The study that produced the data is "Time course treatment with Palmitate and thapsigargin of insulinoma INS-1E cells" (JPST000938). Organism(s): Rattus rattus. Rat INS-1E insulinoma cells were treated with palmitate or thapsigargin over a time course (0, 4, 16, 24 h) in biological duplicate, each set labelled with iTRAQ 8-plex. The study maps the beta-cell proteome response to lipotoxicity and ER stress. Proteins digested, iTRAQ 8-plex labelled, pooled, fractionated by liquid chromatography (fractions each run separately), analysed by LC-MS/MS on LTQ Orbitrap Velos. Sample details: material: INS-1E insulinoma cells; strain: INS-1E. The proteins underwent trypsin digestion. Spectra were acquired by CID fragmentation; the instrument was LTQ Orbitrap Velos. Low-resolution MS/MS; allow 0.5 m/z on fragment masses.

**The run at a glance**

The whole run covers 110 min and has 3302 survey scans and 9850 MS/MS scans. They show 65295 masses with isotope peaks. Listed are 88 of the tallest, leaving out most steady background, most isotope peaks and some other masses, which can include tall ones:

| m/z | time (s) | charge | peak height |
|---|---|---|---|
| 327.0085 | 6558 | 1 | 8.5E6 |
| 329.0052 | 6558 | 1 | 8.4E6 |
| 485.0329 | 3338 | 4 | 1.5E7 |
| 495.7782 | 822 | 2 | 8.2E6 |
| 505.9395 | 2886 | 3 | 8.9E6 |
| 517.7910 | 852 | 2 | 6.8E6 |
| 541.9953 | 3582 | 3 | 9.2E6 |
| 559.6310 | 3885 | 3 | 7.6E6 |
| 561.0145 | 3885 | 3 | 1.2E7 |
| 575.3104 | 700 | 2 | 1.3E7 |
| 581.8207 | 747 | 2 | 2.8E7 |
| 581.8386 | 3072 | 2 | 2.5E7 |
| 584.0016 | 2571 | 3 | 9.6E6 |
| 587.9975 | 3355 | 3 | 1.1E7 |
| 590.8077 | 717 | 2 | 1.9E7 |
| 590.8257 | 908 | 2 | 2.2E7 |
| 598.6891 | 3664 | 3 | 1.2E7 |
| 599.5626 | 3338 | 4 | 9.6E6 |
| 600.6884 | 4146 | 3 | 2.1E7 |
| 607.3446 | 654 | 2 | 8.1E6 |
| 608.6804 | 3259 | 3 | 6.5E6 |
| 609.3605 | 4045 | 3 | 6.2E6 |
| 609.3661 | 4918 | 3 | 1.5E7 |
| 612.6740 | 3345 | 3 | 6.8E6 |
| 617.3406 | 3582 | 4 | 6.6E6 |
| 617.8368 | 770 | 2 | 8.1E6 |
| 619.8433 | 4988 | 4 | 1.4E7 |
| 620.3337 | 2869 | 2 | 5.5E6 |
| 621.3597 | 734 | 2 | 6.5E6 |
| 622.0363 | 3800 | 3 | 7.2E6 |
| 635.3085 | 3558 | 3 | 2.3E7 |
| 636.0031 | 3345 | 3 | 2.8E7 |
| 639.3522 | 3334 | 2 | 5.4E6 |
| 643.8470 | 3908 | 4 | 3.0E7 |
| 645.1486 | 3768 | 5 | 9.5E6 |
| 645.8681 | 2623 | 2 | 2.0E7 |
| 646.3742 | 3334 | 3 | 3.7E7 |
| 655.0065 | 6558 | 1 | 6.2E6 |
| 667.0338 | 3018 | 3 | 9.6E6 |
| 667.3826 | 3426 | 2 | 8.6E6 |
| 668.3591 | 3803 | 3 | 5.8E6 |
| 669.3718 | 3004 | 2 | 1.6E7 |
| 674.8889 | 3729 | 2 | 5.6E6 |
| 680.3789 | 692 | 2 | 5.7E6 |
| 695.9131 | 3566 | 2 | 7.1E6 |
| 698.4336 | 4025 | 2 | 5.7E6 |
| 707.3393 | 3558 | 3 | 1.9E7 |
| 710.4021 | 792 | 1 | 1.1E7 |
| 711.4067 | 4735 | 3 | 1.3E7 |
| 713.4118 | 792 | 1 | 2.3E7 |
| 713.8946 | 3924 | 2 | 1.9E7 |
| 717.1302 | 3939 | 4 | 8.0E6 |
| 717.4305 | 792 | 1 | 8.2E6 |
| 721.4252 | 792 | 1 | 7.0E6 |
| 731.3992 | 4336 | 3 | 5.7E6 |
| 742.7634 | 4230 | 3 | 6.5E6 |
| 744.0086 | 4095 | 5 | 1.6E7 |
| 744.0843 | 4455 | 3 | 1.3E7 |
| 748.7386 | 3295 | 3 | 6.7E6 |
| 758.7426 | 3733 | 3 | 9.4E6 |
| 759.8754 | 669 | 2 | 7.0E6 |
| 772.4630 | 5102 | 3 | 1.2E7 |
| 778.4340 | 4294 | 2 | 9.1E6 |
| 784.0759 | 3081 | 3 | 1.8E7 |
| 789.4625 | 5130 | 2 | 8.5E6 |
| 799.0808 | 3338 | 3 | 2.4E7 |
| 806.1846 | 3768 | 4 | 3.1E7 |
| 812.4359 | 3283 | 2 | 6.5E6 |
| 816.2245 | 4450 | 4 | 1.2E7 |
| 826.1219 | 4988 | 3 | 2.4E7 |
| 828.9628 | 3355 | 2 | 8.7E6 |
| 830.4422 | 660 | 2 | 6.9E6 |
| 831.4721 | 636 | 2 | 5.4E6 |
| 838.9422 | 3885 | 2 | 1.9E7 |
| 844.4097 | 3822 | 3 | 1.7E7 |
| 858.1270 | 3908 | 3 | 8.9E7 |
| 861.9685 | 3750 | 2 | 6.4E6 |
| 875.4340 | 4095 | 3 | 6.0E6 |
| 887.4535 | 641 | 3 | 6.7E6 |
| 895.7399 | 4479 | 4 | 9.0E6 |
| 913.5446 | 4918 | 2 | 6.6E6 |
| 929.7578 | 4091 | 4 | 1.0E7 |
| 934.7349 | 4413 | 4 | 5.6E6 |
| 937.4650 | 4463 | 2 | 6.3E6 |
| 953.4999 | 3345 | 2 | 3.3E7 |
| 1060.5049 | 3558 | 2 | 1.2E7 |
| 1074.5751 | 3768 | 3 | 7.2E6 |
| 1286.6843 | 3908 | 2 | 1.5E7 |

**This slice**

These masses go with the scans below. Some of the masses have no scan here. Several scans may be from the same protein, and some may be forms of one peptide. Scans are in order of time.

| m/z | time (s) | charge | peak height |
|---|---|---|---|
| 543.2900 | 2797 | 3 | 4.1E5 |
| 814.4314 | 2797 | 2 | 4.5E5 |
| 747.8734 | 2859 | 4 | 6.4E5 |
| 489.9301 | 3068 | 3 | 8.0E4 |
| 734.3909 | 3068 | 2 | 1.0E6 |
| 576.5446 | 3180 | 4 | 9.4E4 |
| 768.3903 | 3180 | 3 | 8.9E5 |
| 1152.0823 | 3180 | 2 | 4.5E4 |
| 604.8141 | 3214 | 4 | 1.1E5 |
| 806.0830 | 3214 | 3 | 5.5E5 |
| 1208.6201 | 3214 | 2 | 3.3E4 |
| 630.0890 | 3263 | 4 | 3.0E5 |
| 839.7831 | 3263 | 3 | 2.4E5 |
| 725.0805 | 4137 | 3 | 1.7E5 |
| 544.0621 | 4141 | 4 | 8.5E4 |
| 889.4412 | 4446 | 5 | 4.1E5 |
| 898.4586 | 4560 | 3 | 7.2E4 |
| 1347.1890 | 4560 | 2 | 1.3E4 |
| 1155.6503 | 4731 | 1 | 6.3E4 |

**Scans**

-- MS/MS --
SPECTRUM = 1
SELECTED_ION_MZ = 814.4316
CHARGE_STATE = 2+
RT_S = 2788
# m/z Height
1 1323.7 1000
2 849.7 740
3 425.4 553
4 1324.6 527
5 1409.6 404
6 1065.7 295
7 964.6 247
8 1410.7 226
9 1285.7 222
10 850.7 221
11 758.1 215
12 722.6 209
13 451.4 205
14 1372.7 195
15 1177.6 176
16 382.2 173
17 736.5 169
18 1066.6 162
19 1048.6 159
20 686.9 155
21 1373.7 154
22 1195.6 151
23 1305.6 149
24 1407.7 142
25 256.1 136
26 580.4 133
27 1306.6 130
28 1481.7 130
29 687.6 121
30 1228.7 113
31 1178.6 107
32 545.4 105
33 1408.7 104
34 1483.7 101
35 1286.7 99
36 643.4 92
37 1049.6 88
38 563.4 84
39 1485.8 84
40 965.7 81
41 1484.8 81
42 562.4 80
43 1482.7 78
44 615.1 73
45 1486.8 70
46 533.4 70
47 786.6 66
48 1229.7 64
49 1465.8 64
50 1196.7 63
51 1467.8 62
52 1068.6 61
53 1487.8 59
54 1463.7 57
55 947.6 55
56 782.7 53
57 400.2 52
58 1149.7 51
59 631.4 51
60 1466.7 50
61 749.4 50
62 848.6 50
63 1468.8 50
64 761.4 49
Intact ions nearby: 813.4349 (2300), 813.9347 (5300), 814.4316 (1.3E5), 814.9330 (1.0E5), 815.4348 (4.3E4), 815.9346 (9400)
Interpreted peaks: 451.4 (y1) | 580.4 (y2) | 736.5 (y3) | 849.7 (y4) | 964.6 (y5) | 1065.7 (y6) | 533.4 (y6++) | 1228.7 (y7) | 615.1 (y7++) | 1285.7 (y8) | 643.4 (y8++) | 1372.7 (y9) | 686.9 (y9++) | 722.6 (y10++) | 758.1 (y11++) | 256.1 (b3) | 400.2 (b5) | 1177.6 (b11) | 562.4 (y2-H2O) | 947.6 (y5-NH3) | 382.2 (b5-H2O) | 545.4 (b6-H2O) | 761.4 (b8-H2O) | 1149.7 (a11) | 563.4 (b6 or y2-NH3) | 1048.6 (b10 or y6-NH3) | 850.7 (y4 isotope) | 965.7 (y5 isotope) | 1066.6 (y6 isotope) | 1178.6 (b11 isotope) | 1229.7 (y7 isotope) | 1286.7 (y8 isotope) | 1373.7 (y9 isotope)
Potential peptides:
#1 [Acetyl]-AAASGYTDLREK[iTRAQ8plex]: 99%
Protein: RNA demethylase ALKBH5 (Alkbh5, D3ZKD3, Rattus norvegicus)

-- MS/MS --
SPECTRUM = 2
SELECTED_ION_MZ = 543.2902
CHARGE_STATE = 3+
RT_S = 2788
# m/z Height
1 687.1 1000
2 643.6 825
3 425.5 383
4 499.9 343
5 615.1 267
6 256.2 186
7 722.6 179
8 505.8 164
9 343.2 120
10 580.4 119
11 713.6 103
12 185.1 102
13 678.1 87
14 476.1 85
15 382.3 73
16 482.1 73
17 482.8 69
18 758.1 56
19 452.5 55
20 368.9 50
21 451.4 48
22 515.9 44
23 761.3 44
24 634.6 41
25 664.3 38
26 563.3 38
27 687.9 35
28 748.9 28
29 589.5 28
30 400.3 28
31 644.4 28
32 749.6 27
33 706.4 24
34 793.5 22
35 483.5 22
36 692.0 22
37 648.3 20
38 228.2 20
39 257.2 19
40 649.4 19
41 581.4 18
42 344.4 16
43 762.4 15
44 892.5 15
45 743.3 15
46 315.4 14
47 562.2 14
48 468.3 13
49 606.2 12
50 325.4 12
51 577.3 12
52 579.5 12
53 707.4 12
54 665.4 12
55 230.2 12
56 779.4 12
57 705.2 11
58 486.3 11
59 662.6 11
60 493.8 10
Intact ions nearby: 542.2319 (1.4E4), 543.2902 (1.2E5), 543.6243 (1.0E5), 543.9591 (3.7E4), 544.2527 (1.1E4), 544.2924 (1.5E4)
Same neutral mass as scan 1, at another charge and at about the same time. Shared peaks include that scan's b5, y1, y2, y7++, y8++, y9++, y10++ and y11++.
Interpreted peaks: 451.4 (y1) | 580.4 (y2) | 368.9 (y3++) | 425.5 (y4++) | 615.1 (y7++) | 643.6 (y8++) | 687.1 (y9++) | 722.6 (y10++) | 758.1 (y11++) | 505.8 (y11+++) | 185.1 (b2) | 256.2 (b3) | 343.2 (b4) | 400.3 (b5) | 563.3 (b6) | 664.3 (b7) | 779.4 (b8) | 589.5 (b11++) | 634.6 (y8-H2O++) | 678.1 (y9-H2O++) | 713.6 (y10-H2O++) | 476.1 (y10-H2O+++) | 748.9 (y11-H2O++) | 382.3 (b5-H2O) | 761.3 (b8-H2O) | 515.9 (b10-H2O++) | 581.4 (y2 isotope) | 665.4 (b7 isotope) | 762.4 (b8-H2O isotope)
Potential peptides:
#1 [Acetyl]-AAASGYTDLREK[iTRAQ8plex]: 99%
Protein: RNA demethylase ALKBH5 (Alkbh5, D3ZKD3, Rattus norvegicus)

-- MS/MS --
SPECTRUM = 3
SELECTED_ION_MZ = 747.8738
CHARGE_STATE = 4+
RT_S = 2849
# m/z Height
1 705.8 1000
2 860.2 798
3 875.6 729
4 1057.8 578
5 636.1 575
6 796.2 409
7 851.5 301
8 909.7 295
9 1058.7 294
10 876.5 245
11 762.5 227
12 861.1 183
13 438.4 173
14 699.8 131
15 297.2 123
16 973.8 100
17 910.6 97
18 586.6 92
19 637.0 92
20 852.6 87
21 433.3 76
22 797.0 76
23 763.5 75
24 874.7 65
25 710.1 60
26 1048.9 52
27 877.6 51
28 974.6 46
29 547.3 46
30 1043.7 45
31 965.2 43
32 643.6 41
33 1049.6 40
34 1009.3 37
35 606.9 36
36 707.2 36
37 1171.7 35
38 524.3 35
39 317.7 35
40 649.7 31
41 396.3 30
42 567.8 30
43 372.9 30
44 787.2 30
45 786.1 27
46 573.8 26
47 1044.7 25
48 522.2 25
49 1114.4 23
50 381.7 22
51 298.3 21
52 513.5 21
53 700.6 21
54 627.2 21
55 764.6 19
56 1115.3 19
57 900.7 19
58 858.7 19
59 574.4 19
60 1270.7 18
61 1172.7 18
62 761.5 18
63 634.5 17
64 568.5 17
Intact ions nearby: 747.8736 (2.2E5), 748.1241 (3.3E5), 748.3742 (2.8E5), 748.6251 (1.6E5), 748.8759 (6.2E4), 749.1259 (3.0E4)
Interpreted peaks: 710.1 (y11++) | 796.2 (y13++) | 860.2 (y14++) | 909.7 (y15++) | 973.8 (y16++) | 1009.3 (y17++) | 1057.8 (y18++) | 705.8 (y18+++) | 1114.4 (y19++) | 433.3 (b1) | 547.3 (b2) | 634.5 (b3) | 762.5 (b4) | 875.6 (b5) | 438.4 (b5++) | 1043.7 (b7) | 1171.7 (b8) | 586.6 (b8++) | 1270.7 (b9) | 636.1 (b9++) | 763.5 (b4 isotope) | 876.5 (b5 isotope) | 1044.7 (b7 isotope) | 1172.7 (b8 isotope)
Potential peptides:
#1 [iTRAQ8plex]-QNSQLPAQVQN[Deamidated]GPSQEEM[Oxidation]EIQRR: 70%
#2 [iTRAQ8plex]-QNSQLPAQVQN[Deamidated]GP[Oxidation]SQEEMEIQRR: 5%
The peaks do not settle the modification site.
Protein: ENAH, actin regulator (Enah, A0A8I6GMP8, Rattus norvegicus), if the peptide is right

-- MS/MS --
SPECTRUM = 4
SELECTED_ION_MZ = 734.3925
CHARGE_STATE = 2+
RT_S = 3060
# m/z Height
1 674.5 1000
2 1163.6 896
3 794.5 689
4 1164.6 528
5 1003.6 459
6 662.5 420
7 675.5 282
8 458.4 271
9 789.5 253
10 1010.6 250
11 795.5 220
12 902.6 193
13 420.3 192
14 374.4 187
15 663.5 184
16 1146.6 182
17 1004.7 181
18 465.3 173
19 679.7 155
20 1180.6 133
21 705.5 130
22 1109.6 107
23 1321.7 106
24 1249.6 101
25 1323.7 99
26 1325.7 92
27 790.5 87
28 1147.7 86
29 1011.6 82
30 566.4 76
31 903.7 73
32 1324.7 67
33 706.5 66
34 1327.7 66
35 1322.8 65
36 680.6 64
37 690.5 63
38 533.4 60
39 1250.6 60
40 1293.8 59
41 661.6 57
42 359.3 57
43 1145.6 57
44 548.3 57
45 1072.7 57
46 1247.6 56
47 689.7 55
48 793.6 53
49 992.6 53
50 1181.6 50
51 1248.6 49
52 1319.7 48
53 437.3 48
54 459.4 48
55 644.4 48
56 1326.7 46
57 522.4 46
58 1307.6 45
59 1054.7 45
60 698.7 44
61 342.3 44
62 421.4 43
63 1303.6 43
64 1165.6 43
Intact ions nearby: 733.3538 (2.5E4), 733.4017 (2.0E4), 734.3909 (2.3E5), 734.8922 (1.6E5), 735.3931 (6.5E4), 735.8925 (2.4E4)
Interpreted peaks: 359.3 (y3) | 458.4 (y4) | 674.5 (y6) | 789.5 (y7) | 902.6 (y8) | 1003.6 (y9) | 465.3 (b1) | 566.4 (b2) | 794.5 (b4) | 1010.6 (b6) | 1109.6 (b7) | 1180.6 (b8) | 1293.8 (b9) | 342.3 (y3-NH3) | 548.3 (b2-H2O) | 661.6 (b3-H2O) | 992.6 (b6-H2O) | 437.3 (a1) | 459.4 (y4 isotope) | 675.5 (y6 isotope) | 790.5 (y7 isotope) | 795.5 (b4 isotope) | 903.7 (y8 isotope) | 1004.7 (y9 isotope) | 1011.6 (b6 isotope) | 1181.6 (b8 isotope)
Potential peptides:
#1 [iTRAQ8plex]-C[Carbamidomethyl]TLDSEVALR: 99%
Protein: Oxidoreductase NAD-binding domain-containing protein 1 (Oxnad1, A6KFX2, Rattus norvegicus)

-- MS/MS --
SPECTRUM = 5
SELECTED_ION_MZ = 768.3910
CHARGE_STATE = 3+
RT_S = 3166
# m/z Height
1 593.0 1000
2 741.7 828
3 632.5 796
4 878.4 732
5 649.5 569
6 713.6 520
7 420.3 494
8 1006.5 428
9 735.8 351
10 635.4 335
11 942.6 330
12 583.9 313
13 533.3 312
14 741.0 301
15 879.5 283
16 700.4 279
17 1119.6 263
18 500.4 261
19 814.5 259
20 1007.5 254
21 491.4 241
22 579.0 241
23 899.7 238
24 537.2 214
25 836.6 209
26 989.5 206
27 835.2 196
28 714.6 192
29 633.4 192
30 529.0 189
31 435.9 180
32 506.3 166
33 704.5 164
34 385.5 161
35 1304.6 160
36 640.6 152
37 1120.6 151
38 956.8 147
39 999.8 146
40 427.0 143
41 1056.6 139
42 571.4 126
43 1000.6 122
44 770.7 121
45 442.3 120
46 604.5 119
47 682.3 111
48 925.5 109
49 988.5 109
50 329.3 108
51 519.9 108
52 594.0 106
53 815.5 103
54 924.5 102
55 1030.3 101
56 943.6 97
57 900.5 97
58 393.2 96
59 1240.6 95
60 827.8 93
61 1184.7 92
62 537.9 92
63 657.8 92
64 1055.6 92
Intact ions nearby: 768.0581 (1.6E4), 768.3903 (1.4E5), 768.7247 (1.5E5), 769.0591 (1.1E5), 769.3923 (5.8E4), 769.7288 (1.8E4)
Interpreted peaks: 393.2 (y3) | 506.3 (y4) | 635.4 (y5) | 878.4 (y7) | 1006.5 (y8) | 1119.6 (y9) | 1304.6 (y11) | 836.6 (y14++) | 942.6 (y16++) | 420.3 (b1) | 533.3 (b2) | 632.5 (b3) | 385.5 (b4++) | 435.9 (b5++) | 500.4 (b6++) | 1056.6 (b7) | 529.0 (b7++) | 1184.7 (b8) | 593.0 (b8++) | 649.5 (b9++) | 713.6 (b10++) | 770.7 (b11++) | 835.2 (b12++) | 899.7 (b13++) | 583.9 (b8-H2O++) | 704.5 (b10-H2O++) | 604.5 (a3) | 633.4 (b3 isotope) | 879.5 (y7 isotope) | 1007.5 (y8 isotope) | 1120.6 (y9 isotope)
Potential peptides:
#1 [iTRAQ8plex]-DLVHTEGQLQNEEIM[Oxidation]AR: 99%
Protein: Intraflagellar transport 25 (Ift25, B1WC57, Rattus norvegicus)

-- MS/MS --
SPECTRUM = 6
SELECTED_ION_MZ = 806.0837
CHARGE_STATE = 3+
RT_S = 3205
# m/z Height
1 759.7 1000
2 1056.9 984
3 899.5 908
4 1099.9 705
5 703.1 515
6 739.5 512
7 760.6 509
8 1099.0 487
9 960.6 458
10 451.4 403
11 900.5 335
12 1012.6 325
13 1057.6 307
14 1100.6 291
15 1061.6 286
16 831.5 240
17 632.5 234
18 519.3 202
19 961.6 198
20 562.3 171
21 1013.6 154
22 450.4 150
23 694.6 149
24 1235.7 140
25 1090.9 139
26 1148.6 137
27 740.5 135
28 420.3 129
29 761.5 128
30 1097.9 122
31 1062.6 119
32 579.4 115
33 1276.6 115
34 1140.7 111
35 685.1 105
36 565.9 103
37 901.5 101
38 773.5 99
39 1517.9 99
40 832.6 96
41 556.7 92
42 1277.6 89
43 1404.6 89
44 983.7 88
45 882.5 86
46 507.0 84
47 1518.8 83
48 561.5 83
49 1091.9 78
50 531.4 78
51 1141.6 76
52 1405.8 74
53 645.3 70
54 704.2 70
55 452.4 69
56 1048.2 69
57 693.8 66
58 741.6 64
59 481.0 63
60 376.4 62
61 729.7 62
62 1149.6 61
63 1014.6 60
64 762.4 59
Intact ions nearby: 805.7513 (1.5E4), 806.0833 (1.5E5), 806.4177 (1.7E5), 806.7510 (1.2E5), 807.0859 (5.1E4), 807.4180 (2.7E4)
Interpreted peaks: 451.4 (y1) | 579.4 (y2) | 739.5 (y3) | 899.5 (y4) | 450.4 (y4++) | 1012.6 (y5) | 507.0 (y5++) | 1140.7 (y6) | 420.3 (b1) | 519.3 (b2) | 632.5 (b3) | 831.5 (b5) | 960.6 (b6) | 481.0 (b6++) | 1061.6 (b7) | 531.4 (b7++) | 1148.6 (b8) | 1276.6 (b9) | 1404.6 (b10) | 703.1 (b10++) | 1517.9 (b11) | 759.7 (b11++) | 983.7 (b14++) | 882.5 (y4-NH3) | 565.9 (b8-H2O++) | 693.8 (b10-H2O++) | 452.4 (y1 isotope) | 740.5 (y3 isotope) | 832.6 (b5 isotope) | 900.5 (y4 isotope) | 961.6 (b6 isotope) | 1013.6 (y5 isotope) | 1062.6 (b7 isotope) | 1141.6 (y6 isotope) | 1149.6 (b8 isotope) | 1277.6 (b9 isotope) | 1405.8 (b10 isotope) | 1518.8 (b11 isotope)
Potential peptides:
#1 [iTRAQ8plex]-DVLQAETSQQLC[Carbamidomethyl]C[Carbamidomethyl]QK[iTRAQ8plex]: 99%
Protein: Sorting nexin (Snx6, F7FPM8, Rattus norvegicus)

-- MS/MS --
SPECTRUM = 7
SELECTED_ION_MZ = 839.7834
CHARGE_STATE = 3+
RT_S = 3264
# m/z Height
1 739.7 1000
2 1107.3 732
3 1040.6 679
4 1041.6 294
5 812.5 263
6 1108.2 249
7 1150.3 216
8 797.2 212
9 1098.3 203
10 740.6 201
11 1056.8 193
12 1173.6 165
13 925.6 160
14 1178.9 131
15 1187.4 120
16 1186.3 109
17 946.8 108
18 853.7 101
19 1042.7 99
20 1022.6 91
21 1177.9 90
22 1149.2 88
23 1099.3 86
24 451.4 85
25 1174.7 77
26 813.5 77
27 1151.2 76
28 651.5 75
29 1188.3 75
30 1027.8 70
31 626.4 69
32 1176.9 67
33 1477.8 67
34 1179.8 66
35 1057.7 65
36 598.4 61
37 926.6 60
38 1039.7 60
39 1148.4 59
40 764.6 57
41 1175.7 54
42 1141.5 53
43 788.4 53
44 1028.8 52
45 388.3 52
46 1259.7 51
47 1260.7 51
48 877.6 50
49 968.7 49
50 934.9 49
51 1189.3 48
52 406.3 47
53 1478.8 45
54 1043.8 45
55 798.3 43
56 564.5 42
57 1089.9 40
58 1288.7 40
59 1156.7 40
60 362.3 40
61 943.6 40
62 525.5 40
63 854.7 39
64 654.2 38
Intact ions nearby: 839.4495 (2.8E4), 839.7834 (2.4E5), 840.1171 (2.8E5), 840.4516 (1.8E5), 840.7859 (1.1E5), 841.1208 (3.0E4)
Interpreted peaks: 451.4 (y1) | 564.5 (y2) | 651.5 (y3) | 764.6 (y4) | 525.5 (y6++) | 1178.9 (y7) | 654.2 (y9++) | 739.7 (y11++) | 797.2 (y12++) | 853.7 (y13++) | 946.8 (y15++) | 1056.8 (y17++) | 406.3 (b1) | 626.4 (b3) | 812.5 (b5) | 925.6 (b6) | 1040.6 (b7) | 877.6 (b14++) | 1022.6 (b7-H2O) | 598.4 (a3) | 813.5 (b5 isotope) | 926.6 (b6 isotope) | 1041.6 (b7 isotope) | 1179.8 (y7 isotope)
Potential peptides:
#1 [iTRAQ8plex]-TGYGEIN[Deamidated]GNAGEREISLK[iTRAQ8plex]: 95%
Protein: Nuclear FMR1 interacting protein 2 (Nufip2, D3ZC82, Rattus norvegicus)

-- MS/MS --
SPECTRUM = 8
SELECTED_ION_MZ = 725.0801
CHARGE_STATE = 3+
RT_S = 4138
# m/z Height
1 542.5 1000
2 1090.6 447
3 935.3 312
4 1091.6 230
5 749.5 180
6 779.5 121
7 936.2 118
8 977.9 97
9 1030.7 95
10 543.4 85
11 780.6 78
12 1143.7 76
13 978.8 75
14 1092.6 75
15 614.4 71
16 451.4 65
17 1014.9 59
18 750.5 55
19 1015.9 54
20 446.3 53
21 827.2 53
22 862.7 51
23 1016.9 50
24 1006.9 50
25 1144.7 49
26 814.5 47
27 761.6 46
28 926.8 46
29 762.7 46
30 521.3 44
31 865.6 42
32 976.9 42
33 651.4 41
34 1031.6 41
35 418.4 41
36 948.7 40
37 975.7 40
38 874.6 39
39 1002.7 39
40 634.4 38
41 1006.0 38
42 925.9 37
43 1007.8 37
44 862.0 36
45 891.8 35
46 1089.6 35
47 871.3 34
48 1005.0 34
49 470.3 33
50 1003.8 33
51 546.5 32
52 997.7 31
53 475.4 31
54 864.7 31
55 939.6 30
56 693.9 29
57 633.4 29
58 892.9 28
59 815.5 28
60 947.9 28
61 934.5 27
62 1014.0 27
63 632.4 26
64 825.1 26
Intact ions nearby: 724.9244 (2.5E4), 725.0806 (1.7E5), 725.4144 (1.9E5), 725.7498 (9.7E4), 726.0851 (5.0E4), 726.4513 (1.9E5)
Interpreted peaks: 451.4 (y1) | 614.4 (y2) | 814.5 (y4) | 542.5 (y6++) | 521.3 (b2) | 634.4 (b3) | 749.5 (b4) | 975.7 (b6) | 1090.6 (b7) | 862.0 (b12++) | 750.5 (b4 isotope) | 815.5 (y4 isotope) | 1091.6 (b7 isotope)
Potential peptides:
#1 [iTRAQ8plex]-SELDLLDIRAEYK[iTRAQ8plex]: 99%
Protein: Annexin (Anxa11, F7FLB7, Rattus norvegicus)

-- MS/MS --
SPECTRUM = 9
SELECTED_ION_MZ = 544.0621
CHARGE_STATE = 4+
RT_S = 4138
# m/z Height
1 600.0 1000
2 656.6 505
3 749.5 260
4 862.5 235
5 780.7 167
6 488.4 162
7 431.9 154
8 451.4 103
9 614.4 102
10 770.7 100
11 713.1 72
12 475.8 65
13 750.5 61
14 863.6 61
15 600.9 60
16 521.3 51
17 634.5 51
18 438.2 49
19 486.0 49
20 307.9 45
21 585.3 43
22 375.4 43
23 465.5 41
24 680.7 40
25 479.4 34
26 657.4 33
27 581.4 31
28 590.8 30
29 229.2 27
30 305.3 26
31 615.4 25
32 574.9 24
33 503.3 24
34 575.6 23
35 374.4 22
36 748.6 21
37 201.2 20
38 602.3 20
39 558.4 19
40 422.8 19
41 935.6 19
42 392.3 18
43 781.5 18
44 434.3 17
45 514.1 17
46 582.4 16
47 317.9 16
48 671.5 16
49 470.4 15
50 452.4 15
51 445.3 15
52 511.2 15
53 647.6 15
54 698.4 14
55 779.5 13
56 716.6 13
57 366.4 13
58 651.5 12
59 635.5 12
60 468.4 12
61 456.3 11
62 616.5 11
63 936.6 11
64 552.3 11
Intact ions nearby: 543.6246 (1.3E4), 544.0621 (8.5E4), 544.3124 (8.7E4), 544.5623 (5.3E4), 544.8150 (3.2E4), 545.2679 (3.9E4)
The same neutral mass as scan 8, in a different charge state and at about the same time. Recurring here: that scan's b2, b3, b4, y1 and y2.
Interpreted peaks: 451.4 (y1) | 614.4 (y2) | 307.9 (y2++) | 486.0 (y5++) | 600.0 (y7++) | 656.6 (y8++) | 713.1 (y9++) | 770.7 (y10++) | 521.3 (b2) | 634.5 (b3) | 749.5 (b4) | 862.5 (b5) | 488.4 (b6++) | 680.7 (b9++) | 780.7 (b11++) | 503.3 (b2-H2O) | 479.4 (b6-H2O++) | 431.9 (b5++ or y8-H2O+++) | 452.4 (y1 isotope) | 615.4 (y2 isotope) | 635.5 (b3 isotope) | 750.5 (b4 isotope) | 863.6 (b5 isotope)
Potential peptides:
#1 [iTRAQ8plex]-SELDLLDIRAEYK[iTRAQ8plex]: 99%
Protein: Annexin (Anxa11, F7FLB7, Rattus norvegicus)

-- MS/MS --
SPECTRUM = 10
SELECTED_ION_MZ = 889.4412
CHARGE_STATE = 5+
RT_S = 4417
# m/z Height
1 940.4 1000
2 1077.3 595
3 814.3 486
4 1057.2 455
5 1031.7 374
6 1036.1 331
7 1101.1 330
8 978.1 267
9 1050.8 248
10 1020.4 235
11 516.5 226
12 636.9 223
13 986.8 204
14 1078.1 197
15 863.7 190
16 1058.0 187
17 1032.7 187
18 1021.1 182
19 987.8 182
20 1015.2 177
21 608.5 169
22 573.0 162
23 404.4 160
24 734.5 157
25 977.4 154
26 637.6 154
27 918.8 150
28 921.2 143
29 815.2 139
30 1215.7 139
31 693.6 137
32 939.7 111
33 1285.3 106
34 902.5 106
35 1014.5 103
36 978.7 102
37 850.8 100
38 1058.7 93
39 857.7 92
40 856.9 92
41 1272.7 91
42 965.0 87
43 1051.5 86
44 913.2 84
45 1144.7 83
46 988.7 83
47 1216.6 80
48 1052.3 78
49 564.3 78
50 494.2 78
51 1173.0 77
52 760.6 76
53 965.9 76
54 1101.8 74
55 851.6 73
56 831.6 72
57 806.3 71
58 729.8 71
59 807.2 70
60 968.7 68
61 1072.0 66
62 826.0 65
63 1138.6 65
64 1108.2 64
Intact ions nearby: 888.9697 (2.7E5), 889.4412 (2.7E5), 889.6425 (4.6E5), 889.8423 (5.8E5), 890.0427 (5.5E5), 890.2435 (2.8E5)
Interpreted peaks: none made
Potential peptides: not identified

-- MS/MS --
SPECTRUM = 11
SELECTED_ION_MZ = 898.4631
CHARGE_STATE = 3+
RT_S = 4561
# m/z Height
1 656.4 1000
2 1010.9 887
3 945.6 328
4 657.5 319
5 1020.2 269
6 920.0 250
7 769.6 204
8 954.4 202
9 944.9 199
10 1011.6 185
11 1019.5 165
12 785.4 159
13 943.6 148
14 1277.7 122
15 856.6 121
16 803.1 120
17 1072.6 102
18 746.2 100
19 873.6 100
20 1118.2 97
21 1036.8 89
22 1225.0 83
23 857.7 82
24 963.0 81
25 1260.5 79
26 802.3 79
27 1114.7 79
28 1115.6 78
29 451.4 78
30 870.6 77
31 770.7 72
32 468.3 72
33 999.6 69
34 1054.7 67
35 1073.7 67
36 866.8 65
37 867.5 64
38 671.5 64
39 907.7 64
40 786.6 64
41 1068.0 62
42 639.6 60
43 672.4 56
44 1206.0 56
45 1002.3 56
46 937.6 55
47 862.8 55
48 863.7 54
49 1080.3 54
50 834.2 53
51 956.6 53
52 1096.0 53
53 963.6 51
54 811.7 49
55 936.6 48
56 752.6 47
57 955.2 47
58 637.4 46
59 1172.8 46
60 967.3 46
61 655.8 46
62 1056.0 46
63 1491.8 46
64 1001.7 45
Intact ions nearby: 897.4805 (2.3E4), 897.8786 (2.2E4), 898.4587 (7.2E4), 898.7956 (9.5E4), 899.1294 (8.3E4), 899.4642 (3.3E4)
Interpreted peaks: 656.4 (y6) | 769.6 (y7) | 856.6 (y8) | 943.6 (y9) | 1072.6 (y10) | 468.3 (b1) | 785.4 (b4) | 1114.7 (b8) | 1277.7 (b9) | 811.7 (b13++) | 963.0 (b16++) | 1019.5 (b17++) | 1225.0 (b21++) | 752.6 (y7-NH3) | 1491.8 (b12-NH3) | 657.5 (y6 isotope) | 770.7 (y7 isotope) | 786.6 (b4 isotope) | 857.7 (y8 isotope) | 1073.7 (y10 isotope)
Potential peptides:
#1 [iTRAQ8plex]-YGFLGGSQYSGSLESSIPVDVAR: 90%
Protein: TBC1 domain family, member 10b (Predicted) (Tbc1d10b, A6I9M3, Rattus norvegicus)

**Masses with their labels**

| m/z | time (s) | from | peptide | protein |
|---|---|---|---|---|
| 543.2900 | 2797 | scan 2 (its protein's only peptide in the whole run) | [Acetyl]-AAASGYTDLREK[iTRAQ8plex] | Alkbh5 (rests on one peptide) |
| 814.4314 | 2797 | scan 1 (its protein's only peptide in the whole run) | [Acetyl]-AAASGYTDLREK[iTRAQ8plex] | Alkbh5 (rests on one peptide) |
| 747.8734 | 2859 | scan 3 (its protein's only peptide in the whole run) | [iTRAQ8plex]-QNSQLPAQVQN[Deamidated]GPSQEEM[Oxidation]EIQRR (uncertain) | Enah, if the peptide is right (rests on one peptide) |
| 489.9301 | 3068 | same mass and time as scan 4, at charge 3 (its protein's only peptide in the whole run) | [iTRAQ8plex]-C[Carbamidomethyl]TLDSEVALR | Oxnad1 (rests on one peptide) |
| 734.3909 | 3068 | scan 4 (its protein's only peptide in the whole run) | [iTRAQ8plex]-C[Carbamidomethyl]TLDSEVALR | Oxnad1 (rests on one peptide) |
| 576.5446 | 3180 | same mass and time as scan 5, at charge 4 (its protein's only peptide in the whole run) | [iTRAQ8plex]-DLVHTEGQLQNEEIM[Oxidation]AR | Ift25 (rests on one peptide) |
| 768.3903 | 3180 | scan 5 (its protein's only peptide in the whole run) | [iTRAQ8plex]-DLVHTEGQLQNEEIM[Oxidation]AR | Ift25 (rests on one peptide) |
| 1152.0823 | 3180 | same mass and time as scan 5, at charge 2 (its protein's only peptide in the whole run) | [iTRAQ8plex]-DLVHTEGQLQNEEIM[Oxidation]AR | Ift25 (rests on one peptide) |
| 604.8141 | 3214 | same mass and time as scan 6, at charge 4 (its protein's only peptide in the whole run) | [iTRAQ8plex]-DVLQAETSQQLC[Carbamidomethyl]C[Carbamidomethyl]QK[iTRAQ8plex] | Snx6 (rests on one peptide) |
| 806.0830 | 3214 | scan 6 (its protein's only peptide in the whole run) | [iTRAQ8plex]-DVLQAETSQQLC[Carbamidomethyl]C[Carbamidomethyl]QK[iTRAQ8plex] | Snx6 (rests on one peptide) |
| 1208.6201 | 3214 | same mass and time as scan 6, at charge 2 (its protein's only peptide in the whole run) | [iTRAQ8plex]-DVLQAETSQQLC[Carbamidomethyl]C[Carbamidomethyl]QK[iTRAQ8plex] | Snx6 (rests on one peptide) |
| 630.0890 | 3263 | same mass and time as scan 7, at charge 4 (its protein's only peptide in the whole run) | [iTRAQ8plex]-TGYGEIN[Deamidated]GNAGEREISLK[iTRAQ8plex] | Nufip2 (rests on one peptide) |
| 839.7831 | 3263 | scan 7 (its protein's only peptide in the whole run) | [iTRAQ8plex]-TGYGEIN[Deamidated]GNAGEREISLK[iTRAQ8plex] | Nufip2 (rests on one peptide) |
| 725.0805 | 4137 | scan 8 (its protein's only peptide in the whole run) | [iTRAQ8plex]-SELDLLDIRAEYK[iTRAQ8plex] | Anxa11 (rests on one peptide) |
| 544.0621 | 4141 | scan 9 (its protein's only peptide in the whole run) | [iTRAQ8plex]-SELDLLDIRAEYK[iTRAQ8plex] | Anxa11 (rests on one peptide) |
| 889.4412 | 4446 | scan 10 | not assigned | - |
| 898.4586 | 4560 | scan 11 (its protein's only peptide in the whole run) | [iTRAQ8plex]-YGFLGGSQYSGSLESSIPVDVAR | Tbc1d10b (rests on one peptide) |
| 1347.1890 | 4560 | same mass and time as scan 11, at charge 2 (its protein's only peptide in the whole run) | [iTRAQ8plex]-YGFLGGSQYSGSLESSIPVDVAR | Tbc1d10b (rests on one peptide) |
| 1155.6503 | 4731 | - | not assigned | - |